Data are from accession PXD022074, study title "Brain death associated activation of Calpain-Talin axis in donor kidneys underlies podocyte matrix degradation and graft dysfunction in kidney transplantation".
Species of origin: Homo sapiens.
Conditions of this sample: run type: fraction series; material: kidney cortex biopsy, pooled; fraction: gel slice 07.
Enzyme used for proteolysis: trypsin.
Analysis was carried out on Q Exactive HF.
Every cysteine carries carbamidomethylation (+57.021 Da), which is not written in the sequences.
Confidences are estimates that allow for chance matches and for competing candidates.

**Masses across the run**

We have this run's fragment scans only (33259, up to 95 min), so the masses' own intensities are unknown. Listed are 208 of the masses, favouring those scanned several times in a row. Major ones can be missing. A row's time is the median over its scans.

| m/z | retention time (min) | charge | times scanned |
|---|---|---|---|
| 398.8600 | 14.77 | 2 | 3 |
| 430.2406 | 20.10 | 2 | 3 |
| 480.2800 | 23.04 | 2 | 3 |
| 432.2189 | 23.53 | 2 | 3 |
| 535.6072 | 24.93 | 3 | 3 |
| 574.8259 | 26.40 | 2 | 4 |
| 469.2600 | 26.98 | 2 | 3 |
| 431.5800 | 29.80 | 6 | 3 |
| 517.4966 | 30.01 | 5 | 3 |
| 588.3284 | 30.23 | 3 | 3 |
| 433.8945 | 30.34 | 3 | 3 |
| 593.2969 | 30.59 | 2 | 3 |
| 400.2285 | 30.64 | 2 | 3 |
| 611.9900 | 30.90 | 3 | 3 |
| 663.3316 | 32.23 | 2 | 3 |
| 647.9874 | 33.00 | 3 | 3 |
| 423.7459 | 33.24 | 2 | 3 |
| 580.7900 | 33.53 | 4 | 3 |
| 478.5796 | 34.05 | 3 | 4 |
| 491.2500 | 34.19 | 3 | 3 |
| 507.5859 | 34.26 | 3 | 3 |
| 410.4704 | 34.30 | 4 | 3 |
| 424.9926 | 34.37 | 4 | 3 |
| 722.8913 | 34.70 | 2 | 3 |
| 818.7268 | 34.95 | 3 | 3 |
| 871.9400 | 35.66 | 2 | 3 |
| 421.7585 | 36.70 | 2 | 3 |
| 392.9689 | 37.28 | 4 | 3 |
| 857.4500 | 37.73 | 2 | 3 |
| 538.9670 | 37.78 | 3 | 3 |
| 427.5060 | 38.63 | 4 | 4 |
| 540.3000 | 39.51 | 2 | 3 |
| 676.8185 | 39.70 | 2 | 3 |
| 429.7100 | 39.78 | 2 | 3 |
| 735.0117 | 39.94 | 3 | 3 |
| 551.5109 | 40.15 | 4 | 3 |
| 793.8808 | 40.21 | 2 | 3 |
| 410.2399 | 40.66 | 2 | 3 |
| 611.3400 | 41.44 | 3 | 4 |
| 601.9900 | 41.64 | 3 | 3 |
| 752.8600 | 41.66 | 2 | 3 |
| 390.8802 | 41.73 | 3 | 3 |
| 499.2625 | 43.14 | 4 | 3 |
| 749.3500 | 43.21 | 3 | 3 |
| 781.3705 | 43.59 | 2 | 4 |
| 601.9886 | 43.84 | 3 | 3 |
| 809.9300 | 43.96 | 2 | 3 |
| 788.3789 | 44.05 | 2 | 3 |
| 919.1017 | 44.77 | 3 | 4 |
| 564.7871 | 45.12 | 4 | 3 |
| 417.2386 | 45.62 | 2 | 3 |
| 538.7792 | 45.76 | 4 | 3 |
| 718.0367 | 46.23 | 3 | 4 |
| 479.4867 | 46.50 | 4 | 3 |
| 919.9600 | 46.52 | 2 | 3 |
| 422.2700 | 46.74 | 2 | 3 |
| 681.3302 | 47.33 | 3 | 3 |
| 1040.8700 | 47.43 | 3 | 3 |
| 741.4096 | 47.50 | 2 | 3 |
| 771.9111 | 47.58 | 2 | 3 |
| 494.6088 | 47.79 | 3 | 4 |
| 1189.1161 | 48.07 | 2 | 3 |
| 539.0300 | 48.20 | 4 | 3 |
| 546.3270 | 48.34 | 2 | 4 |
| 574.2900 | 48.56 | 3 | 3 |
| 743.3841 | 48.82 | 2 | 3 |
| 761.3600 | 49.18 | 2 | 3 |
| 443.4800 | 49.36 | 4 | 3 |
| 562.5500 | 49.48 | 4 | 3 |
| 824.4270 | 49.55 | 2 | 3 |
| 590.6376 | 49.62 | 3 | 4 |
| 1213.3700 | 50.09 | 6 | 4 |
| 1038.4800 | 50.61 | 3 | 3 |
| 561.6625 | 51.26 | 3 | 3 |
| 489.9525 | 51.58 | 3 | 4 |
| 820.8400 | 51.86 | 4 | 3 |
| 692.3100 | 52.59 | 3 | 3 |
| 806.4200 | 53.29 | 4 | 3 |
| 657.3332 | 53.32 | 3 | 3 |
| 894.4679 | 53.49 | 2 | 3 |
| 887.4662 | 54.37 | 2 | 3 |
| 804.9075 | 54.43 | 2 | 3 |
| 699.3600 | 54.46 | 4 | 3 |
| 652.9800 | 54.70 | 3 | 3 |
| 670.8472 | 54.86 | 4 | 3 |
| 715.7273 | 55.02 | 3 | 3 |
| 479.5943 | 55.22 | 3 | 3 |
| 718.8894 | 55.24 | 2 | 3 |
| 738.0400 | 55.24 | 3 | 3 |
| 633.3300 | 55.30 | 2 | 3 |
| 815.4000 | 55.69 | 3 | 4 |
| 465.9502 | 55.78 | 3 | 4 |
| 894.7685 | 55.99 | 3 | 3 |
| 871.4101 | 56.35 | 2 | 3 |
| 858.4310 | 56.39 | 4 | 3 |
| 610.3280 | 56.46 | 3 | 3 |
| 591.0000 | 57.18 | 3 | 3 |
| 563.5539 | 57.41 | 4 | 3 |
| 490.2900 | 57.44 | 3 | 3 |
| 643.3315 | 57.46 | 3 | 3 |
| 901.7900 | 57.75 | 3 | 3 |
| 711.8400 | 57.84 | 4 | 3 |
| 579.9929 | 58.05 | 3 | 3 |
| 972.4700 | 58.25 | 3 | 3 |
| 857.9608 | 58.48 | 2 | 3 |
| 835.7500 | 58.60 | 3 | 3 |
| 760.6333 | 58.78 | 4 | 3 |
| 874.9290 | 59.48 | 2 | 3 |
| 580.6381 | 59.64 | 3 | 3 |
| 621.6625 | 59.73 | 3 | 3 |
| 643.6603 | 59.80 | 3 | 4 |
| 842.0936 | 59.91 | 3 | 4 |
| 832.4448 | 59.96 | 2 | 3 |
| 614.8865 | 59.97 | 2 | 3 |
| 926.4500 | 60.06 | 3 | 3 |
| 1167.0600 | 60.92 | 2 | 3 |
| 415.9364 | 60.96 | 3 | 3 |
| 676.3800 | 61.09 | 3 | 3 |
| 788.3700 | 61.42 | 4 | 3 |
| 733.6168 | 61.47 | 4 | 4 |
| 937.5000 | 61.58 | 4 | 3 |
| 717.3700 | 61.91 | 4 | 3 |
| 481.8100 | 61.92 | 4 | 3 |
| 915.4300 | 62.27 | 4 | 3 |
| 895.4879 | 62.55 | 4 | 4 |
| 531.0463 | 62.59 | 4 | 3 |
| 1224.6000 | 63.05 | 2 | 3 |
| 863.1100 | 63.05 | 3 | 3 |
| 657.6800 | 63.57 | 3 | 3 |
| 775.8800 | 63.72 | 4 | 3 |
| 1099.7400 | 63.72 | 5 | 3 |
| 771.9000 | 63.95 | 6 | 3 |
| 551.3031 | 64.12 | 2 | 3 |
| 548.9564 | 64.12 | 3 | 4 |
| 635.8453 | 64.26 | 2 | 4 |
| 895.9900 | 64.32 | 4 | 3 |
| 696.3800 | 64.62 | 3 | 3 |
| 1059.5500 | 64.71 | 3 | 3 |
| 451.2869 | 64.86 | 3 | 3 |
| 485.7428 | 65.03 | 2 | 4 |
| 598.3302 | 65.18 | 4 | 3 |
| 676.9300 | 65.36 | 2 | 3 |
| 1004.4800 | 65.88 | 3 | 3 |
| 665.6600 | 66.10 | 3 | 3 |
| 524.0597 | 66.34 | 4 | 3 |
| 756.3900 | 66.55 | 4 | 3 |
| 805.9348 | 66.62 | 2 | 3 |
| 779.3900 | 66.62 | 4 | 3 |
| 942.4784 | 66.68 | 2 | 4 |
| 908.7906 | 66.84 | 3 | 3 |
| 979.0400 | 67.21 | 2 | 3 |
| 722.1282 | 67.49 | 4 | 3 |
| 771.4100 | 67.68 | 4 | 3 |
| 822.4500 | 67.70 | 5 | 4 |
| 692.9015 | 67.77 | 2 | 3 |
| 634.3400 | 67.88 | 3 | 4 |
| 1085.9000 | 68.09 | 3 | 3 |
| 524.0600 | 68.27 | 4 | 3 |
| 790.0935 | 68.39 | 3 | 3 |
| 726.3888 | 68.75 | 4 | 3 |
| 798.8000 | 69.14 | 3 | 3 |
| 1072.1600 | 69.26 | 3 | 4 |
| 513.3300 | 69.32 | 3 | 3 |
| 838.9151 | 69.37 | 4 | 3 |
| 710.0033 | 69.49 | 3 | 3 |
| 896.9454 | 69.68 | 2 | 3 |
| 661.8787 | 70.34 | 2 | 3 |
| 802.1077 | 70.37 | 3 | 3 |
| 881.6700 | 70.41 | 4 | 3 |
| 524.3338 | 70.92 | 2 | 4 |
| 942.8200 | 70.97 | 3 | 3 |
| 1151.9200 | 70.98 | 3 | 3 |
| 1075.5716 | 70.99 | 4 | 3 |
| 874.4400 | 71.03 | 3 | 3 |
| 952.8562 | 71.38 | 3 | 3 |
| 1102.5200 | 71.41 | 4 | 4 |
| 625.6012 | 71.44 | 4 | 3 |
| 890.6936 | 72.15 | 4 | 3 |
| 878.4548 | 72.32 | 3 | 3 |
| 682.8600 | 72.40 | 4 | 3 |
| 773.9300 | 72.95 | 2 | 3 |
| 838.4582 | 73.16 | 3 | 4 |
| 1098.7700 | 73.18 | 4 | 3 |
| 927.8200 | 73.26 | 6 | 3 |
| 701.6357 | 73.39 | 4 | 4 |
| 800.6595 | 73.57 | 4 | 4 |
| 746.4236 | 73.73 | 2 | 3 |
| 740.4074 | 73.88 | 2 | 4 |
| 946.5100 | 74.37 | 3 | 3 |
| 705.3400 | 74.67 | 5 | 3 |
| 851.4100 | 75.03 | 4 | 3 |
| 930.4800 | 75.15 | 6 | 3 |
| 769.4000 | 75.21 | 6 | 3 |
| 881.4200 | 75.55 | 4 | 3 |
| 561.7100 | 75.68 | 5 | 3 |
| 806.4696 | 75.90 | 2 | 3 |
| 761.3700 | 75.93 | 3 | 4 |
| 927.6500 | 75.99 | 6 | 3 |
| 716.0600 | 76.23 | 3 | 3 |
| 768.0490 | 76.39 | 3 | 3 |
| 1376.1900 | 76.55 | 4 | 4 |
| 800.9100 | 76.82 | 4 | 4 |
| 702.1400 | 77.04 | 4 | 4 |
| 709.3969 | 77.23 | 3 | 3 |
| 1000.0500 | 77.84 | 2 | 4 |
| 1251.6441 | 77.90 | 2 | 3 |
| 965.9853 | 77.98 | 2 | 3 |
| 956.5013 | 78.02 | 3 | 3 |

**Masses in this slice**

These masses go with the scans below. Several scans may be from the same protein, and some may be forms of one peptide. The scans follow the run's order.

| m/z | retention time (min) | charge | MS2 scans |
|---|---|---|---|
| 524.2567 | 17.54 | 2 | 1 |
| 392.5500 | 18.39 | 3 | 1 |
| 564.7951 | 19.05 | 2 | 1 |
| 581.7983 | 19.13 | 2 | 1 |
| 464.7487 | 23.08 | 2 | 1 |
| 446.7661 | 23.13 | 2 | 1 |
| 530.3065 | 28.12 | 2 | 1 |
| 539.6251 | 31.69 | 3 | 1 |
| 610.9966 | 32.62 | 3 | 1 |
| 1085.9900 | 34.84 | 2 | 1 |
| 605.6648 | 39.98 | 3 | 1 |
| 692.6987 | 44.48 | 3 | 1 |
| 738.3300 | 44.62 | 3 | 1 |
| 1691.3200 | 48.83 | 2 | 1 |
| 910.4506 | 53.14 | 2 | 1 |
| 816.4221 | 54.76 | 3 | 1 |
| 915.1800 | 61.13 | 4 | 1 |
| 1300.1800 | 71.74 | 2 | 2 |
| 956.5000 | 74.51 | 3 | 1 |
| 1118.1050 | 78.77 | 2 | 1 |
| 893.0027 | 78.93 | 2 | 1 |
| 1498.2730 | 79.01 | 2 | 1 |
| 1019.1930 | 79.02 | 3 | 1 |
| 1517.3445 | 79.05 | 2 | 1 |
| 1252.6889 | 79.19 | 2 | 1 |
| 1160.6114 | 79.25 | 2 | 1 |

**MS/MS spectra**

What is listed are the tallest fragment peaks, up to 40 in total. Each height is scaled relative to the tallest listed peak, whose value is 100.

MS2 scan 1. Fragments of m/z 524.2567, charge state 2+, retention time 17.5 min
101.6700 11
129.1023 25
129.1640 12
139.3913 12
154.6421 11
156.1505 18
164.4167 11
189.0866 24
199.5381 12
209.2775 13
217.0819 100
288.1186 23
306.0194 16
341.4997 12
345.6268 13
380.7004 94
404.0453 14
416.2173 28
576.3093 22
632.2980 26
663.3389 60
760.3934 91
Peptide: SEAPSGESRK
Conf.: highly likely
Also possible: -
From: Eukaryotic translation initiation factor 3 subunit C (EIF3C, Q99613) (or a close relative)
Assignments: y1-H2O 129.1023, a2 189.0866, b2 217.0819, b3 288.1186, y7^2 380.7004, y8^2 416.2173, y5 576.3093, y6 663.3389, y7 760.3934

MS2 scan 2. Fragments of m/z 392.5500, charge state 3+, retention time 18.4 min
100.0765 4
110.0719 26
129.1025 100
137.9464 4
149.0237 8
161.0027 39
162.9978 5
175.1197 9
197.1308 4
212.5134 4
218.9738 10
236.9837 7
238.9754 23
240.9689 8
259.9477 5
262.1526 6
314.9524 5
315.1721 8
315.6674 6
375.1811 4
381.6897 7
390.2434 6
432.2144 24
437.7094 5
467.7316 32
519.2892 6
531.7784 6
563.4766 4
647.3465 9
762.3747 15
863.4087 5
Peptide: LKATDQEKSR
Conf.: almost certain
Also possible: -
From: Kinesin-1 heavy chain (KIF5B, P33176)
Assignments: y1 175.1197, y2 262.1526, y5-H2O^2 315.1721, y5-NH3^2 315.6674, y6^2 381.6897, y3 390.2434, y7^2 432.2144, y8^2 467.7316, y4 519.2892, y9^2 531.7784, y5 647.3465, y6 762.3747, y7 863.4087

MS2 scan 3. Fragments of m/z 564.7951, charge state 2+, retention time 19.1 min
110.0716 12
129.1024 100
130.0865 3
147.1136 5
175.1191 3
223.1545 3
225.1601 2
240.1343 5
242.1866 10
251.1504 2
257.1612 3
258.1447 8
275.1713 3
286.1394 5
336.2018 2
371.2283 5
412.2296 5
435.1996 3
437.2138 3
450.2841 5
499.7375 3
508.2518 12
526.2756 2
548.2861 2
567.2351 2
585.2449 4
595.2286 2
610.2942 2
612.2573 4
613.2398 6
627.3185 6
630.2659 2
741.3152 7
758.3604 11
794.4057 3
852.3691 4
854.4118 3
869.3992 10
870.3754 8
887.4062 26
Peptide: LKEMTNHQK
Conf.: almost certain
Also possible: -
From: Kinesin-1 heavy chain (KIF5B, P33176)
Assignments: imm(H) 110.0716, y1-H2O 129.1024, y1-NH3 130.0865, y1 147.1136, b2-NH3 225.1601, b2 242.1866, y2-H2O 257.1612, y2-NH3 258.1447, y2 275.1713, b3 371.2283, y3 412.2296, y7-H2O^2 435.1996, y8-NH3^2 499.7375, y8^2 508.2518, y4 526.2756, y5-NH3 610.2942, y5 627.3185, y6 758.3604, b7 854.4118, y7-H2O 869.3992, y7-NH3 870.3754, y7 887.4062

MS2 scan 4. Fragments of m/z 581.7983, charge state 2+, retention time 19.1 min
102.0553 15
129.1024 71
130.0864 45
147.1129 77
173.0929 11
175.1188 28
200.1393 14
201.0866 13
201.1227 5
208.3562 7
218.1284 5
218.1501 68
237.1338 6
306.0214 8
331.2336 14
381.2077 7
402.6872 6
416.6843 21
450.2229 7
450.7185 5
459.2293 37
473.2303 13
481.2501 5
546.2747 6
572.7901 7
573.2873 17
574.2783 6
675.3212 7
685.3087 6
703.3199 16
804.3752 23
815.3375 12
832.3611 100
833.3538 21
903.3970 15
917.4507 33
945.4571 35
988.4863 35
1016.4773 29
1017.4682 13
Peptide: RKCEEEIAK
Conf.: almost certain
Also possible: -
From: Kinesin-1 heavy chain (KIF5B, P33176)
Assignments: imm(E) 102.0553, y1-H2O 129.1024, y1-NH3 130.0864, y1 147.1129, y2-H2O 200.1393, y2-NH3 201.1227, y2 218.1501, y3 331.2336, b6^2 416.6843, b7^2 473.2303, precursor-H2O^2 572.7901, precursor-NH3^2 573.2873, b4 574.2783, a5 675.3212, b5-H2O 685.3087, b5 703.3199, b6-NH3 815.3375, b6 832.3611, a7 917.4507, b7 945.4571, y8-H2O 988.4863, b8 1016.4773

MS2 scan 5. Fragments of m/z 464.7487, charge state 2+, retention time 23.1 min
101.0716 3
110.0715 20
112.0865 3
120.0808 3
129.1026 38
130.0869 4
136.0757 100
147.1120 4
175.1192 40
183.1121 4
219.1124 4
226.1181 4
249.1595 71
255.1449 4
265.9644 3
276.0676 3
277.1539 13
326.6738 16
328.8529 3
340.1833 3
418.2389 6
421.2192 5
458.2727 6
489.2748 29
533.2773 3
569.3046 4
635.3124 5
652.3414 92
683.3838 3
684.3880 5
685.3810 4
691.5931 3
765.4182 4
Peptide: YIYAKDR
Conf.: almost certain
Also possible: -
From: Eukaryotic translation initiation factor 3 subunit C (EIF3C, Q99613) (or a close relative)
Assignments: imm(R-NH3) 112.0865, imm(Y) 136.0757, y1 175.1192, a2 249.1595, b2 277.1539, y5^2 326.6738, y3 418.2389, y4 489.2748, y5-NH3 635.3124, y5 652.3414, y6 765.4182

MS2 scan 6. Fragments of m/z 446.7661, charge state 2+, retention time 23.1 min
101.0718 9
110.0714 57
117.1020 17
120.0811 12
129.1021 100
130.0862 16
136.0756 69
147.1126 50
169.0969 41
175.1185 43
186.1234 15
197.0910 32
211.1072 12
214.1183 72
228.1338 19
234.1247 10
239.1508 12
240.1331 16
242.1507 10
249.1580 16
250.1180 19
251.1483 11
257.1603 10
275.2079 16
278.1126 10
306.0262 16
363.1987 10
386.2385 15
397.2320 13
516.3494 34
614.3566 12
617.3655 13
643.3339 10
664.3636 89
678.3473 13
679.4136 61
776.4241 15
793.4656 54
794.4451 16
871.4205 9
Peptide: VNYLQKK
Conf.: almost certain
Also possible: -
From: Long-chain fatty acid transport protein 2 (SLC27A2, O14975)
Assignments: imm(Q) 101.0718, y1-H2O 129.1021, y1-NH3 130.0862, imm(Y) 136.0756, y1 147.1126, a2 186.1234, b2-NH3 197.0910, b2 214.1183, LQ internal 242.1507, NY-CO internal 250.1180, QK internal 257.1603, y2 275.2079, NY internal 278.1126, y3-NH3 386.2385, y6^2 397.2320, y4 516.3494, y5 679.4136, y6-NH3 776.4241

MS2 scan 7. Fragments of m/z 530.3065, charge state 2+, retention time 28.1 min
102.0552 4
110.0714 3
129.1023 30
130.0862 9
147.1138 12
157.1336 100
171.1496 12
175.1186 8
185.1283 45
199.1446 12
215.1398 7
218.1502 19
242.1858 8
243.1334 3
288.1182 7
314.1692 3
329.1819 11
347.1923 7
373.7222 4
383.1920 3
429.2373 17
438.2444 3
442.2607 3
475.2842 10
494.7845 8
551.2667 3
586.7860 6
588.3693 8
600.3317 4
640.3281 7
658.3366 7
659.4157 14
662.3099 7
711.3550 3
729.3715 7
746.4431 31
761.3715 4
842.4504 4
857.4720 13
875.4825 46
Peptide: ALESALKEAK
Conf.: almost certain
Also possible: -
From: Kinesin-1 heavy chain (KIF5B, P33176) (or a close relative)
Assignments: imm(E) 102.0552, y1-H2O 129.1023, y1-NH3 130.0862, y1 147.1138, a2 157.1336, b2 185.1283, LE-CO internal 215.1398, y2 218.1502, LK internal 242.1858, LE internal 243.1334, ESA internal 288.1182, b3 314.1692, y3-H2O 329.1819, y3 347.1923, y7^2 373.7222, b4-H2O 383.1920, y8-H2O^2 429.2373, y8^2 438.2444, y4 475.2842, y9^2 494.7845, y5 588.3693, y6 659.4157, y7 746.4431, b8 842.4504, y8-H2O 857.4720, y8 875.4825

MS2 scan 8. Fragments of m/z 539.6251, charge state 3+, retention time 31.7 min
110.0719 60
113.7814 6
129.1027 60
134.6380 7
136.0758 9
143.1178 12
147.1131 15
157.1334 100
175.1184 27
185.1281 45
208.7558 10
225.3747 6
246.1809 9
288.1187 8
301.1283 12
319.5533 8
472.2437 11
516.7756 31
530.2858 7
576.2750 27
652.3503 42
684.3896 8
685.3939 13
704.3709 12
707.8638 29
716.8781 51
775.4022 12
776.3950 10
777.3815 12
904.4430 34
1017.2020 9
Compared with scan 7, this peptide measures about 557.26 Da heavier. Shared peaks include scan 7's b2. Moved by the same mass, divided by the ion's charge: scan 7's y1 to 704.3709 (y6 here), y2 to 775.4022 (y7 here), y3 to 904.4430 (y8 here), y7^2 to 652.3503 (y12^2 here), y8^2 to 716.8781 (y13^2 here).
Peptide: ALESALKEAKENASR
Conf.: almost certain
Also possible: -
From: Kinesin-1 heavy chain (KIF5B, P33176)
Assignments: a2 157.1334, y1 175.1184, b2 185.1281, ESA internal 288.1187, b5 472.2437, y9^2 516.7756, y5 576.2750, y12^2 652.3503, y6 704.3709, y13-H2O^2 707.8638, y13^2 716.8781, y7 775.4022, y8 904.4430

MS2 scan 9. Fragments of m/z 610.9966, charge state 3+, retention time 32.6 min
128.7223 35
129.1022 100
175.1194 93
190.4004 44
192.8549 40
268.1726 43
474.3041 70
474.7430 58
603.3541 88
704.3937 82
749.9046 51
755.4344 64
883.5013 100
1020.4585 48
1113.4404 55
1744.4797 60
Peptide: LKERLDQPM(ox)TEIVSR
Conf.: highly likely
Also possible: -
From: Ubiquitin-like modifier-activating enzyme 1 (UBA1, P22314)
Assignments: y1 175.1194, y4 474.3041, y8^2 474.7430, y6 704.3937, b6 755.4344, b7 883.5013

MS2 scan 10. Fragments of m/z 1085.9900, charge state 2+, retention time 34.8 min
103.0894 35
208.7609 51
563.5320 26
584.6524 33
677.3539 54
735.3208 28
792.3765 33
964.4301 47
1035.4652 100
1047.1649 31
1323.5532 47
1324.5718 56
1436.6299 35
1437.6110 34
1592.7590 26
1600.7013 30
Peptide: LSDAGQYLCQAGDDSNSNKK
Conf.: highly likely
Also possible: -
From: Polymeric immunoglobulin receptor (PIGR, P01833)
Assignments: y6 677.3539, b7 735.3208, y7 792.3765, y9 964.4301, y10 1035.4652, y12 1323.5532, y13 1436.6299

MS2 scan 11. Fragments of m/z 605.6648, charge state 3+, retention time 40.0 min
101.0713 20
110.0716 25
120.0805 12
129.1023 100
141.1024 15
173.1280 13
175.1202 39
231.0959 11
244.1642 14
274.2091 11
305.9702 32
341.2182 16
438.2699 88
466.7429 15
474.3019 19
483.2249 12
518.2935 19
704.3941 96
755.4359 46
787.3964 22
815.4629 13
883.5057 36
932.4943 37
Against scan 9, the neutral mass is about 16.00 Da lighter. Recurring here: that scan's b6, b7, y1, y4 and y6. Shifted by that mass, divided by the ion's charge: scan 9's y8^2 to 466.7429.
Peptide: LKERLDQPMTEIVSR
Conf.: highly likely
Also possible: -
From: Ubiquitin-like modifier-activating enzyme 1 (UBA1, P22314)
Assignments: imm(Q) 101.0713, y1 175.1202, TE internal 231.0959, y8^2 466.7429, y4 474.3019, y6 704.3941, b6 755.4359, y13^2 787.3964, b7 883.5057, y8 932.4943

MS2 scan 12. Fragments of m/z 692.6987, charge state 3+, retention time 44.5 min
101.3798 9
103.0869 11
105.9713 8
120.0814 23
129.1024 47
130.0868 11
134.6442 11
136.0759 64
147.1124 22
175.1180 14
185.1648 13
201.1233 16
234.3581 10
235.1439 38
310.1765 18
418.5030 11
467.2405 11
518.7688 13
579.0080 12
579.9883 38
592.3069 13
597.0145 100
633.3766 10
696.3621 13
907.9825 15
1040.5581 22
Peptide: VYTIRPYFPKDEASVYK
Conf.: highly likely
Also possible: -
From: Protein O-GlcNAcase (OGA, O60502)
Assignments: imm(F) 120.0814, y1-H2O 129.1024, y1-NH3 130.0868, imm(Y) 136.0759, y1 147.1124, a2 235.1439, y2 310.1765, y9^2 518.7688, y10^2 592.3069, b5 633.3766, y6 696.3621, b8 1040.5581

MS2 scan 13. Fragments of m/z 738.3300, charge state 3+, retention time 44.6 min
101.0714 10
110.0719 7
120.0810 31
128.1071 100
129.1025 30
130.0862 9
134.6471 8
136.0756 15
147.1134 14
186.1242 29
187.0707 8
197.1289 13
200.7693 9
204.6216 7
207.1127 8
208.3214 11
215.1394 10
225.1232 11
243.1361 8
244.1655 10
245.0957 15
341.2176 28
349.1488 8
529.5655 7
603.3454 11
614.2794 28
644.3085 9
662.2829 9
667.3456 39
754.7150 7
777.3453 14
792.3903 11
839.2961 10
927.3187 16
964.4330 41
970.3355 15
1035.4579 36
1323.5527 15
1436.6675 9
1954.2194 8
Peptide: (ac)-LSDAGQYLCQAGDDSNSNKK
Conf.: about even
Also possible: -
From: Polymeric immunoglobulin receptor (PIGR, P01833), if the peptide is right
Assignments: imm(Q) 101.0714, a1 128.1071, y1-H2O 129.1025, y1-NH3 130.0862, imm(Y) 136.0756, y1 147.1134, DA internal 187.0707, a2 215.1394, b2-H2O 225.1232, b2 243.1361, GQY internal 349.1488, b6 614.2794, y12^2 662.2829, b7 777.3453, y7 792.3903, y9 964.4330, y10 1035.4579, y12 1323.5527, y13 1436.6675

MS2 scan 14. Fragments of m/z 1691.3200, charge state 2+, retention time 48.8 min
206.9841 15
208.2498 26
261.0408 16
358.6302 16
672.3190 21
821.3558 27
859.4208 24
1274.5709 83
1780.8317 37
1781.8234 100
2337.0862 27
Peptide: APVSSTESVIQSNTPTPPPSQPLNETAEEESR via the M+2 peak
Conf.: about even
Also possible: APVSSTESVIQSN(deam)TPTPPPSQPLNETAEEESR via the M+1 peak (less likely)
From: Echinoderm microtubule-associated protein-like 4 (EML4, Q9HC35), if the peptide is right
Assignments (top candidate): b7 672.3190, y7 821.3558, y11 1274.5709, y16 1780.8317, y16 M+1 1781.8234

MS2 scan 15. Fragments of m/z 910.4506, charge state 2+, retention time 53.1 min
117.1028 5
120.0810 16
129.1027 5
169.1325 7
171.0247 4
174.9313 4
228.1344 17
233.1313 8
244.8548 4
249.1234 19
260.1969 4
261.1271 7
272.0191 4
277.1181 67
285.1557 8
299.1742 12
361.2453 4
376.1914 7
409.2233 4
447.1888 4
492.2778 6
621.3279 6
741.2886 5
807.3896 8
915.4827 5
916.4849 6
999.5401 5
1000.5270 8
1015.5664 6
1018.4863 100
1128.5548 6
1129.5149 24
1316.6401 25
Peptide: FEVQGLQPNGEEMTLK
Conf.: almost certain
Also possible: -
From: Ubiquitin-like modifier-activating enzyme 1 (UBA1, P22314)
Assignments: imm(F) 120.0810, y1-H2O 129.1027, VQ internal 228.1344, a2 249.1234, y2 260.1969, b2 277.1181, VQG internal 285.1557, y3 361.2453, b3 376.1914, y5 621.3279, y7 807.3896, y9 1018.4863, y10-NH3 1129.5149, y12 1316.6401

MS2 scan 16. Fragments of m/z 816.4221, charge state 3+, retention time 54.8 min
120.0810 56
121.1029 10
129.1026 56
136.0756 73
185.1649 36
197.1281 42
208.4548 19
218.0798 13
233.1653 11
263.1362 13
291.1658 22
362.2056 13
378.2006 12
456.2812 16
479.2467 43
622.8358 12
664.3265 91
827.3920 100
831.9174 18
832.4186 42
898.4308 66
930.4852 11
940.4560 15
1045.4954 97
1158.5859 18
Peptide: IVKDVLEGYNGTIFAYGQTSSGK
Conf.: highly likely
Also possible: -
From: Kinesin-1 heavy chain (KIF5B, P33176) (or a close relative)
Assignments: imm(F) 120.0810, y1-H2O 129.1026, imm(Y) 136.0756, a2 185.1649, y3 291.1658, TIF internal 362.2056, y4 378.2006, b4 456.2812, y5 479.2467, y7 664.3265, y8 827.3920, y9 898.4308, y10 1045.4954, y11 1158.5859

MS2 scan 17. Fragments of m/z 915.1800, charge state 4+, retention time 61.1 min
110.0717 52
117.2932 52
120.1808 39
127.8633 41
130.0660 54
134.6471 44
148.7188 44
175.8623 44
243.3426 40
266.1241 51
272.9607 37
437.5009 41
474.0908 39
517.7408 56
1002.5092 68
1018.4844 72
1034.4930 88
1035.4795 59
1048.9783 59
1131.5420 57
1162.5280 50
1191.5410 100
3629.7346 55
Peptide: HQYYNQEWTLWDRFEVQGLQPNGEEM(ox)TLK via the M+2 peak
Conf.: less likely
Also possible: HQYYNQEWTLWDRFEVQ(deam)GLQPNGEEM(ox)TLK via the M+1 peak (less likely); HQYYNQEWTLWDRFEVQGLQPN(deam)GEEM(ox)TLK via the M+1 peak (less likely)
From: Ubiquitin-like modifier-activating enzyme 1 (UBA1, P22314), if the peptide is right
Assignments (top candidate): imm(H) 110.0717, b2 266.1241, y9^2 517.7408, y9 1034.4930, b15^2 1048.9783, y10 1162.5280

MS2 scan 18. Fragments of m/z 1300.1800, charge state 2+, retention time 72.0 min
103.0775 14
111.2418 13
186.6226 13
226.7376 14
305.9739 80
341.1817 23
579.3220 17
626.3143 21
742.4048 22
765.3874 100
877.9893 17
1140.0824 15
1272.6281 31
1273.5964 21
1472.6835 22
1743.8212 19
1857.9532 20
Peptide: SLSALGNVISALAEGSTYVPYRDSK via the M+1 peak
Conf.: about even
Also possible: -
From: Kinesin-1 heavy chain (KIF5B, P33176), if the peptide is right
Assignments: b4-H2O 341.1817, b7-NH3 626.3143, b8 742.4048, y6 765.3874, y11 1272.6281, y13 1472.6835, y16 1743.8212

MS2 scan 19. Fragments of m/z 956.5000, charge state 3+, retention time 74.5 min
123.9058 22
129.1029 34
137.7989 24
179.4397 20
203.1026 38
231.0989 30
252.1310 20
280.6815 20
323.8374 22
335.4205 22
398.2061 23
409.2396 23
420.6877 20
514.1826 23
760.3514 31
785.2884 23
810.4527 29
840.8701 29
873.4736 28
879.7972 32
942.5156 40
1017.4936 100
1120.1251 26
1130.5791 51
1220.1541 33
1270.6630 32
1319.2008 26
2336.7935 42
Peptide: TEPTAQ(deam)QNLALQLAEKLGSLVENNER
Conf.: about even
Also possible: TEPTAQQN(deam)LALQLAEKLGSLVENNER (less likely); TEPTAQQ(deam)NLALQLAEKLGSLVENNER (less likely)
From: Eukaryotic translation initiation factor 3 subunit C (EIF3C, Q99613) (or a close relative)
Assignments (top candidate): a2 203.1026, b2 231.0989, y6 760.3514, y24^3 879.7972, y17^2 942.5156, y9 1017.4936, y20^2 1120.1251, y10 1130.5791, y22^2 1220.1541, y23^2 1270.6630, y24^2 1319.2008

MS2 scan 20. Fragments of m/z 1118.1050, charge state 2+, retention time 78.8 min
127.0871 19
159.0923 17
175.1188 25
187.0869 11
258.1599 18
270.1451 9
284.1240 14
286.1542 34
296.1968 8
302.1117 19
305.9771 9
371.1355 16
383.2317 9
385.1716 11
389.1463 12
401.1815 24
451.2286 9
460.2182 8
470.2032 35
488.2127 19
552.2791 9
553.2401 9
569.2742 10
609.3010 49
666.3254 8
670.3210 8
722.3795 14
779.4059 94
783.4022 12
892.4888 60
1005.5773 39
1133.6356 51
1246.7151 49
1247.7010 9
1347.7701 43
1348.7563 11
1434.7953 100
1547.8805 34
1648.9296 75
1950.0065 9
Peptide: VWDSVTLSTLQIIGLGTFER
Conf.: almost certain
Also possible: -
From: Echinoderm microtubule-associated protein-like 4 (EML4, Q9HC35)
Assignments: imm(W) 159.0923, y1 175.1188, a2 258.1599, b2 286.1542, WD internal 302.1117, WDS-H2O internal 371.1355, WDS internal 389.1463, b3 401.1815, y3 451.2286, a4 460.2182, b4-H2O 470.2032, b4 488.2127, y4 552.2791, b5-H2O 569.2742, y5 609.3010, b6-H2O 670.3210, y6 722.3795, y7 779.4059, b7-H2O 783.4022, y8 892.4888, y9 1005.5773, y10 1133.6356, y11 1246.7151, y12 1347.7701, y13 1434.7953, y14 1547.8805, y15 1648.9296

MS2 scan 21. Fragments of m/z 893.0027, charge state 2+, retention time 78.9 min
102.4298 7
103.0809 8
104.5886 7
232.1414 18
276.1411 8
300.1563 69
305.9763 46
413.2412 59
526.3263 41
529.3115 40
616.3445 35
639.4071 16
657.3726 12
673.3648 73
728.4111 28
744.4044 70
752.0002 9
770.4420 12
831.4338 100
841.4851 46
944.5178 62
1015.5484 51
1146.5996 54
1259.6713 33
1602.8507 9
Peptide: DALLLLMALSAGSPTVGR
Conf.: almost certain
Also possible: -
From: FHF complex subunit HOOK-interacting protein 1B (FHIP1B, Q8N612)
Assignments: y2 232.1414, b3 300.1563, b4 413.2412, b5 526.3263, y5 529.3115, y6 616.3445, b6 639.4071, y7 673.3648, y8 744.4044, b7 770.4420, y9 831.4338, b8 841.4851, y10 944.5178, y11 1015.5484, y12 1146.5996, y13 1259.6713

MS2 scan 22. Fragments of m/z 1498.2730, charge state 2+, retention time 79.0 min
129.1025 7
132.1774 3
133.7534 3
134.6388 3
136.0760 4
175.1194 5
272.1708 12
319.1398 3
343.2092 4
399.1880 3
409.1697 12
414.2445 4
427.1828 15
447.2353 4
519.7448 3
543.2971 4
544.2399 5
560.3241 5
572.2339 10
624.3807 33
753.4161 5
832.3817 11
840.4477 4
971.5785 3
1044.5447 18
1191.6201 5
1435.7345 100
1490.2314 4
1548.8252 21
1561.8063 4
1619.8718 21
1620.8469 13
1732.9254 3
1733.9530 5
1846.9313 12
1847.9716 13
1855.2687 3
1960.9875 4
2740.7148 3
Peptide: (pyro)-QLDSYKNGFLNLALPFFGFSEPLAAPR
Conf.: almost certain
Also possible: -
From: Ubiquitin-like modifier-activating enzyme 1 (UBA1, P22314)
Assignments: imm(Y) 136.0760, y1 175.1194, y2 272.1708, NGF internal 319.1398, y3 343.2092, a4 399.1880, b4-H2O 409.1697, y4 414.2445, b4 427.1828, KNGF internal 447.2353, b5-H2O 572.2339, y6 624.3807, y7 753.4161, b7 832.3817, y8 840.4477, y10 1044.5447, y11 1191.6201, y13 1435.7345, y14 1548.8252, y15 1619.8718, y16 1732.9254

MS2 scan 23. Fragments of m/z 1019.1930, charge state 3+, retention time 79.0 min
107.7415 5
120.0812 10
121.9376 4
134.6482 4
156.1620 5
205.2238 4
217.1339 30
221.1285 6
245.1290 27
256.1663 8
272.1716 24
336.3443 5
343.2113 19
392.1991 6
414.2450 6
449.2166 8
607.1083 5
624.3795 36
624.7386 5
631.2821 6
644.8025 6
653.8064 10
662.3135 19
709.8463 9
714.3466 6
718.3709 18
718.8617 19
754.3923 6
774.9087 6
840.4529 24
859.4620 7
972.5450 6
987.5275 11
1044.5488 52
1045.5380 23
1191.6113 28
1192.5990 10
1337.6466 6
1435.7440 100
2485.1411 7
Peptide: (carb)-QLDSYKNGFLNLALPFFGFSEPLAAPR
Conf.: about even
Also possible: QLDSYK(carb)NGFLNLALPFFGFSEPLAAPR (less likely)
From: Ubiquitin-like modifier-activating enzyme 1 (UBA1, P22314), if the peptide is right
Assignments (top candidate): imm(F) 120.0812, PF-CO internal 217.1339, PF internal 245.1290, LAA internal 256.1663, y2 272.1716, y3 343.2113, PFF internal 392.1991, y4 414.2450, PFFG internal 449.2166, y6 624.3795, b11-NH3^2 653.8064, b11^2 662.3135, b12-H2O^2 709.8463, y13^2 718.3709, b12^2 718.8617, b13^2 754.3923, y14^2 774.9087, y8 840.4529, b15^2 859.4620, y9 987.5275, y10 1044.5488, y11 1191.6113, y13 1435.7440

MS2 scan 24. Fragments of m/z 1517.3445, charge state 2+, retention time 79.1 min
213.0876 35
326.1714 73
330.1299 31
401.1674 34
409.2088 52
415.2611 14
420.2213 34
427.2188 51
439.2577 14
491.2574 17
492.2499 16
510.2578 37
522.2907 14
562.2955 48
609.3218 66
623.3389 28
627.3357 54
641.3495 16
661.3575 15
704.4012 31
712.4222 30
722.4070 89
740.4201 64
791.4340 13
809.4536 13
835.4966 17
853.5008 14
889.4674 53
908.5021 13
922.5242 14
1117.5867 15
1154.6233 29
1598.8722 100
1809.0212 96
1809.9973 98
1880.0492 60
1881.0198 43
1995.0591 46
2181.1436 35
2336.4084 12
Peptide: LPDLTTVISVDAPLPGTLLLDEVVAAGSTR
Conf.: almost certain
Also possible: -
From: Medium-chain acyl-CoA ligase ACSF2, mitochondrial (ACSF2, Q96CM8)
Assignments: PD internal 213.0876, b3 326.1714, y4 420.2213, PDLT internal 427.2188, b4 439.2577, y5 491.2574, b5-H2O 522.2907, y6 562.2955, b6-H2O 623.3389, PDLTTV internal 627.3357, b6 641.3495, y7 661.3575, a7 712.4222, b7-H2O 722.4070, b7 740.4201, y16-NH3^2 791.4340, b8-H2O 835.4966, b8 853.5008, y9 889.4674, b9-H2O 922.5242, y11 1117.5867, b11 1154.6233, y16 1598.8722, y18 1809.0212, y19 1880.0492, y20 1995.0591, y22 2181.1436

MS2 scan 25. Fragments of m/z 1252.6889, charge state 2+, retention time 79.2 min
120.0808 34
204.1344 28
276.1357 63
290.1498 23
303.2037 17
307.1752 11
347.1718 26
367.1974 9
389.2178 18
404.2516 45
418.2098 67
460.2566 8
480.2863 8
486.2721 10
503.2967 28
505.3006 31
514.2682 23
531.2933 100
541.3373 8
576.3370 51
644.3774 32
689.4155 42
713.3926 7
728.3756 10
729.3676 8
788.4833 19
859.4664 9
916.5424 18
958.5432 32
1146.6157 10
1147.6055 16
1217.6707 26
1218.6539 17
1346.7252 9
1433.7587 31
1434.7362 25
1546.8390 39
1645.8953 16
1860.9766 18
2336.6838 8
Peptide: AAFQIISQVISEATEQVLATTVGK
Conf.: almost certain
Also possible: -
From: A-kinase anchor protein 1, mitochondrial (AKAP1, Q92667)
Assignments: imm(F) 120.0808, y2 204.1344, FQ internal 276.1357, b3 290.1498, y3 303.2037, AFQ internal 347.1718, FQI internal 389.2178, y4 404.2516, b4 418.2098, AFQI internal 460.2566, a5 503.2967, y5 505.3006, b5-NH3 514.2682, b5 531.2933, y6 576.3370, b6 644.3774, y7 689.4155, b7-H2O 713.3926, y8 788.4833, b8 859.4664, y9 916.5424, b9 958.5432, y11 1146.6157, y12 1217.6707, y13 1346.7252, y14 1433.7587, y15 1546.8390, y16 1645.8953, y18 1860.9766

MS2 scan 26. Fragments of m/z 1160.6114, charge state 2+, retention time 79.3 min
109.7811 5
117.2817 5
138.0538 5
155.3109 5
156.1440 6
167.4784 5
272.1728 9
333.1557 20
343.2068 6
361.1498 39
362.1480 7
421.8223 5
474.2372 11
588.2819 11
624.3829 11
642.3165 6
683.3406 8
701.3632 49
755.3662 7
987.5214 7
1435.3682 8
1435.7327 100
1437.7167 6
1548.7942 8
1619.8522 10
Compared with scan 22, the neutral mass is about 675.32 Da lighter. Shared peaks include scan 22's y2, y3, y6, y13, y14 and y15.
Peptide: (ac)-NGFLNLALPFFGFSEPLAAPR
Conf.: highly likely
Also possible: -
From: Ubiquitin-like modifier-activating enzyme 1 (UBA1, P22314)
Assignments: y2 272.1728, a3 333.1557, y3 343.2068, b3 361.1498, b4 474.2372, b5 588.2819, y6 624.3829, b6-H2O 683.3406, b6 701.3632, b7-NH3 755.3662, y9 987.5214, y13 1435.7327, y14 1548.7942, y15 1619.8522

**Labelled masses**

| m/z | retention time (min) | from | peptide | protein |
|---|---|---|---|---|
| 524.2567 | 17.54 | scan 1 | SEAPSGESRK | EIF3C (or a close relative) |
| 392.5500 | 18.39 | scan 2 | LKATDQEKSR | KIF5B |
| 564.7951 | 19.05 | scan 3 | LKEMTNHQK | KIF5B |
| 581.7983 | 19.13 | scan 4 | RKCEEEIAK | KIF5B |
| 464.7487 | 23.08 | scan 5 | YIYAKDR | EIF3C (or a close relative) |
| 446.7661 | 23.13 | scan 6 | VNYLQKK | SLC27A2 |
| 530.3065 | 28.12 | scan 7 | ALESALKEAK | KIF5B (or a close relative) |
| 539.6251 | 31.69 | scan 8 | ALESALKEAKENASR | KIF5B |
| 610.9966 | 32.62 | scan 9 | LKERLDQPM(ox)TEIVSR | UBA1 |
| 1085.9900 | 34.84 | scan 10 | LSDAGQYLCQAGDDSNSNKK | PIGR |
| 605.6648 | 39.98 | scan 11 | LKERLDQPMTEIVSR | UBA1 |
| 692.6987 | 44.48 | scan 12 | VYTIRPYFPKDEASVYK | OGA |
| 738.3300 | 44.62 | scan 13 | (ac)-LSDAGQYLCQAGDDSNSNKK (only a guess) | PIGR, if the peptide is right |
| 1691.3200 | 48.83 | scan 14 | APVSSTESVIQSNTPTPPPSQPLNETAEEESR via the M+2 peak (uncertain) | EML4, if the peptide is right |
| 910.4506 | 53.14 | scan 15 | FEVQGLQPNGEEMTLK | UBA1 |
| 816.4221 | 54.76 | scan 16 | IVKDVLEGYNGTIFAYGQTSSGK | KIF5B (or a close relative) |
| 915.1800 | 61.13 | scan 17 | HQYYNQEWTLWDRFEVQGLQPNGEEM(ox)TLK via the M+2 peak (only a guess) | UBA1, if the peptide is right |
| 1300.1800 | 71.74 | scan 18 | SLSALGNVISALAEGSTYVPYRDSK via the M+1 peak (uncertain) | KIF5B, if the peptide is right |
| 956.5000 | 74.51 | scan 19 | TEPTAQ(deam)QNLALQLAEKLGSLVENNER (site uncertain) | EIF3C (or a close relative) |
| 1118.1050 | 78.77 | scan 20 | VWDSVTLSTLQIIGLGTFER | EML4 |
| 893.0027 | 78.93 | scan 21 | DALLLLMALSAGSPTVGR | FHIP1B |
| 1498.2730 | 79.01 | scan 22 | (pyro)-QLDSYKNGFLNLALPFFGFSEPLAAPR | UBA1 |
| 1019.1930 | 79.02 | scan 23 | (carb)-QLDSYKNGFLNLALPFFGFSEPLAAPR (only a guess) | UBA1, if the peptide is right |
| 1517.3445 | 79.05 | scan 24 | LPDLTTVISVDAPLPGTLLLDEVVAAGSTR | ACSF2 |
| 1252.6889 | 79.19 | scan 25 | AAFQIISQVISEATEQVLATTVGK | AKAP1 |
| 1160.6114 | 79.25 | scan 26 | (ac)-NGFLNLALPFFGFSEPLAAPR | UBA1 |

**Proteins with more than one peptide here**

- Scans 1, 5 and 19: 3 peptides of Eukaryotic translation initiation factor 3 subunit C (EIF3C, Q99613). These scans cover residues 201-210, 554-560 and 847-872 of its 913 residues. Each could also come from a close relative.
- Scans 2, 3, 4, 7, 8 and 16: 6 peptides of Kinesin-1 heavy chain (KIF5B, P33176). These scans cover residues 69-91, 419-427, 540-548, 754-763 and 876-890 of its 963 residues. 2 of the peptides could also come from a close relative. Scan 18 may belong here too.
- Scans 9, 11, 15, 22 and 26: 4 peptides of Ubiquitin-like modifier-activating enzyme 1 (UBA1, P22314). These scans cover residues 918-944, 958-973 and 1007-1021 of its 1058 residues. Scans 17 and 23 may belong here too.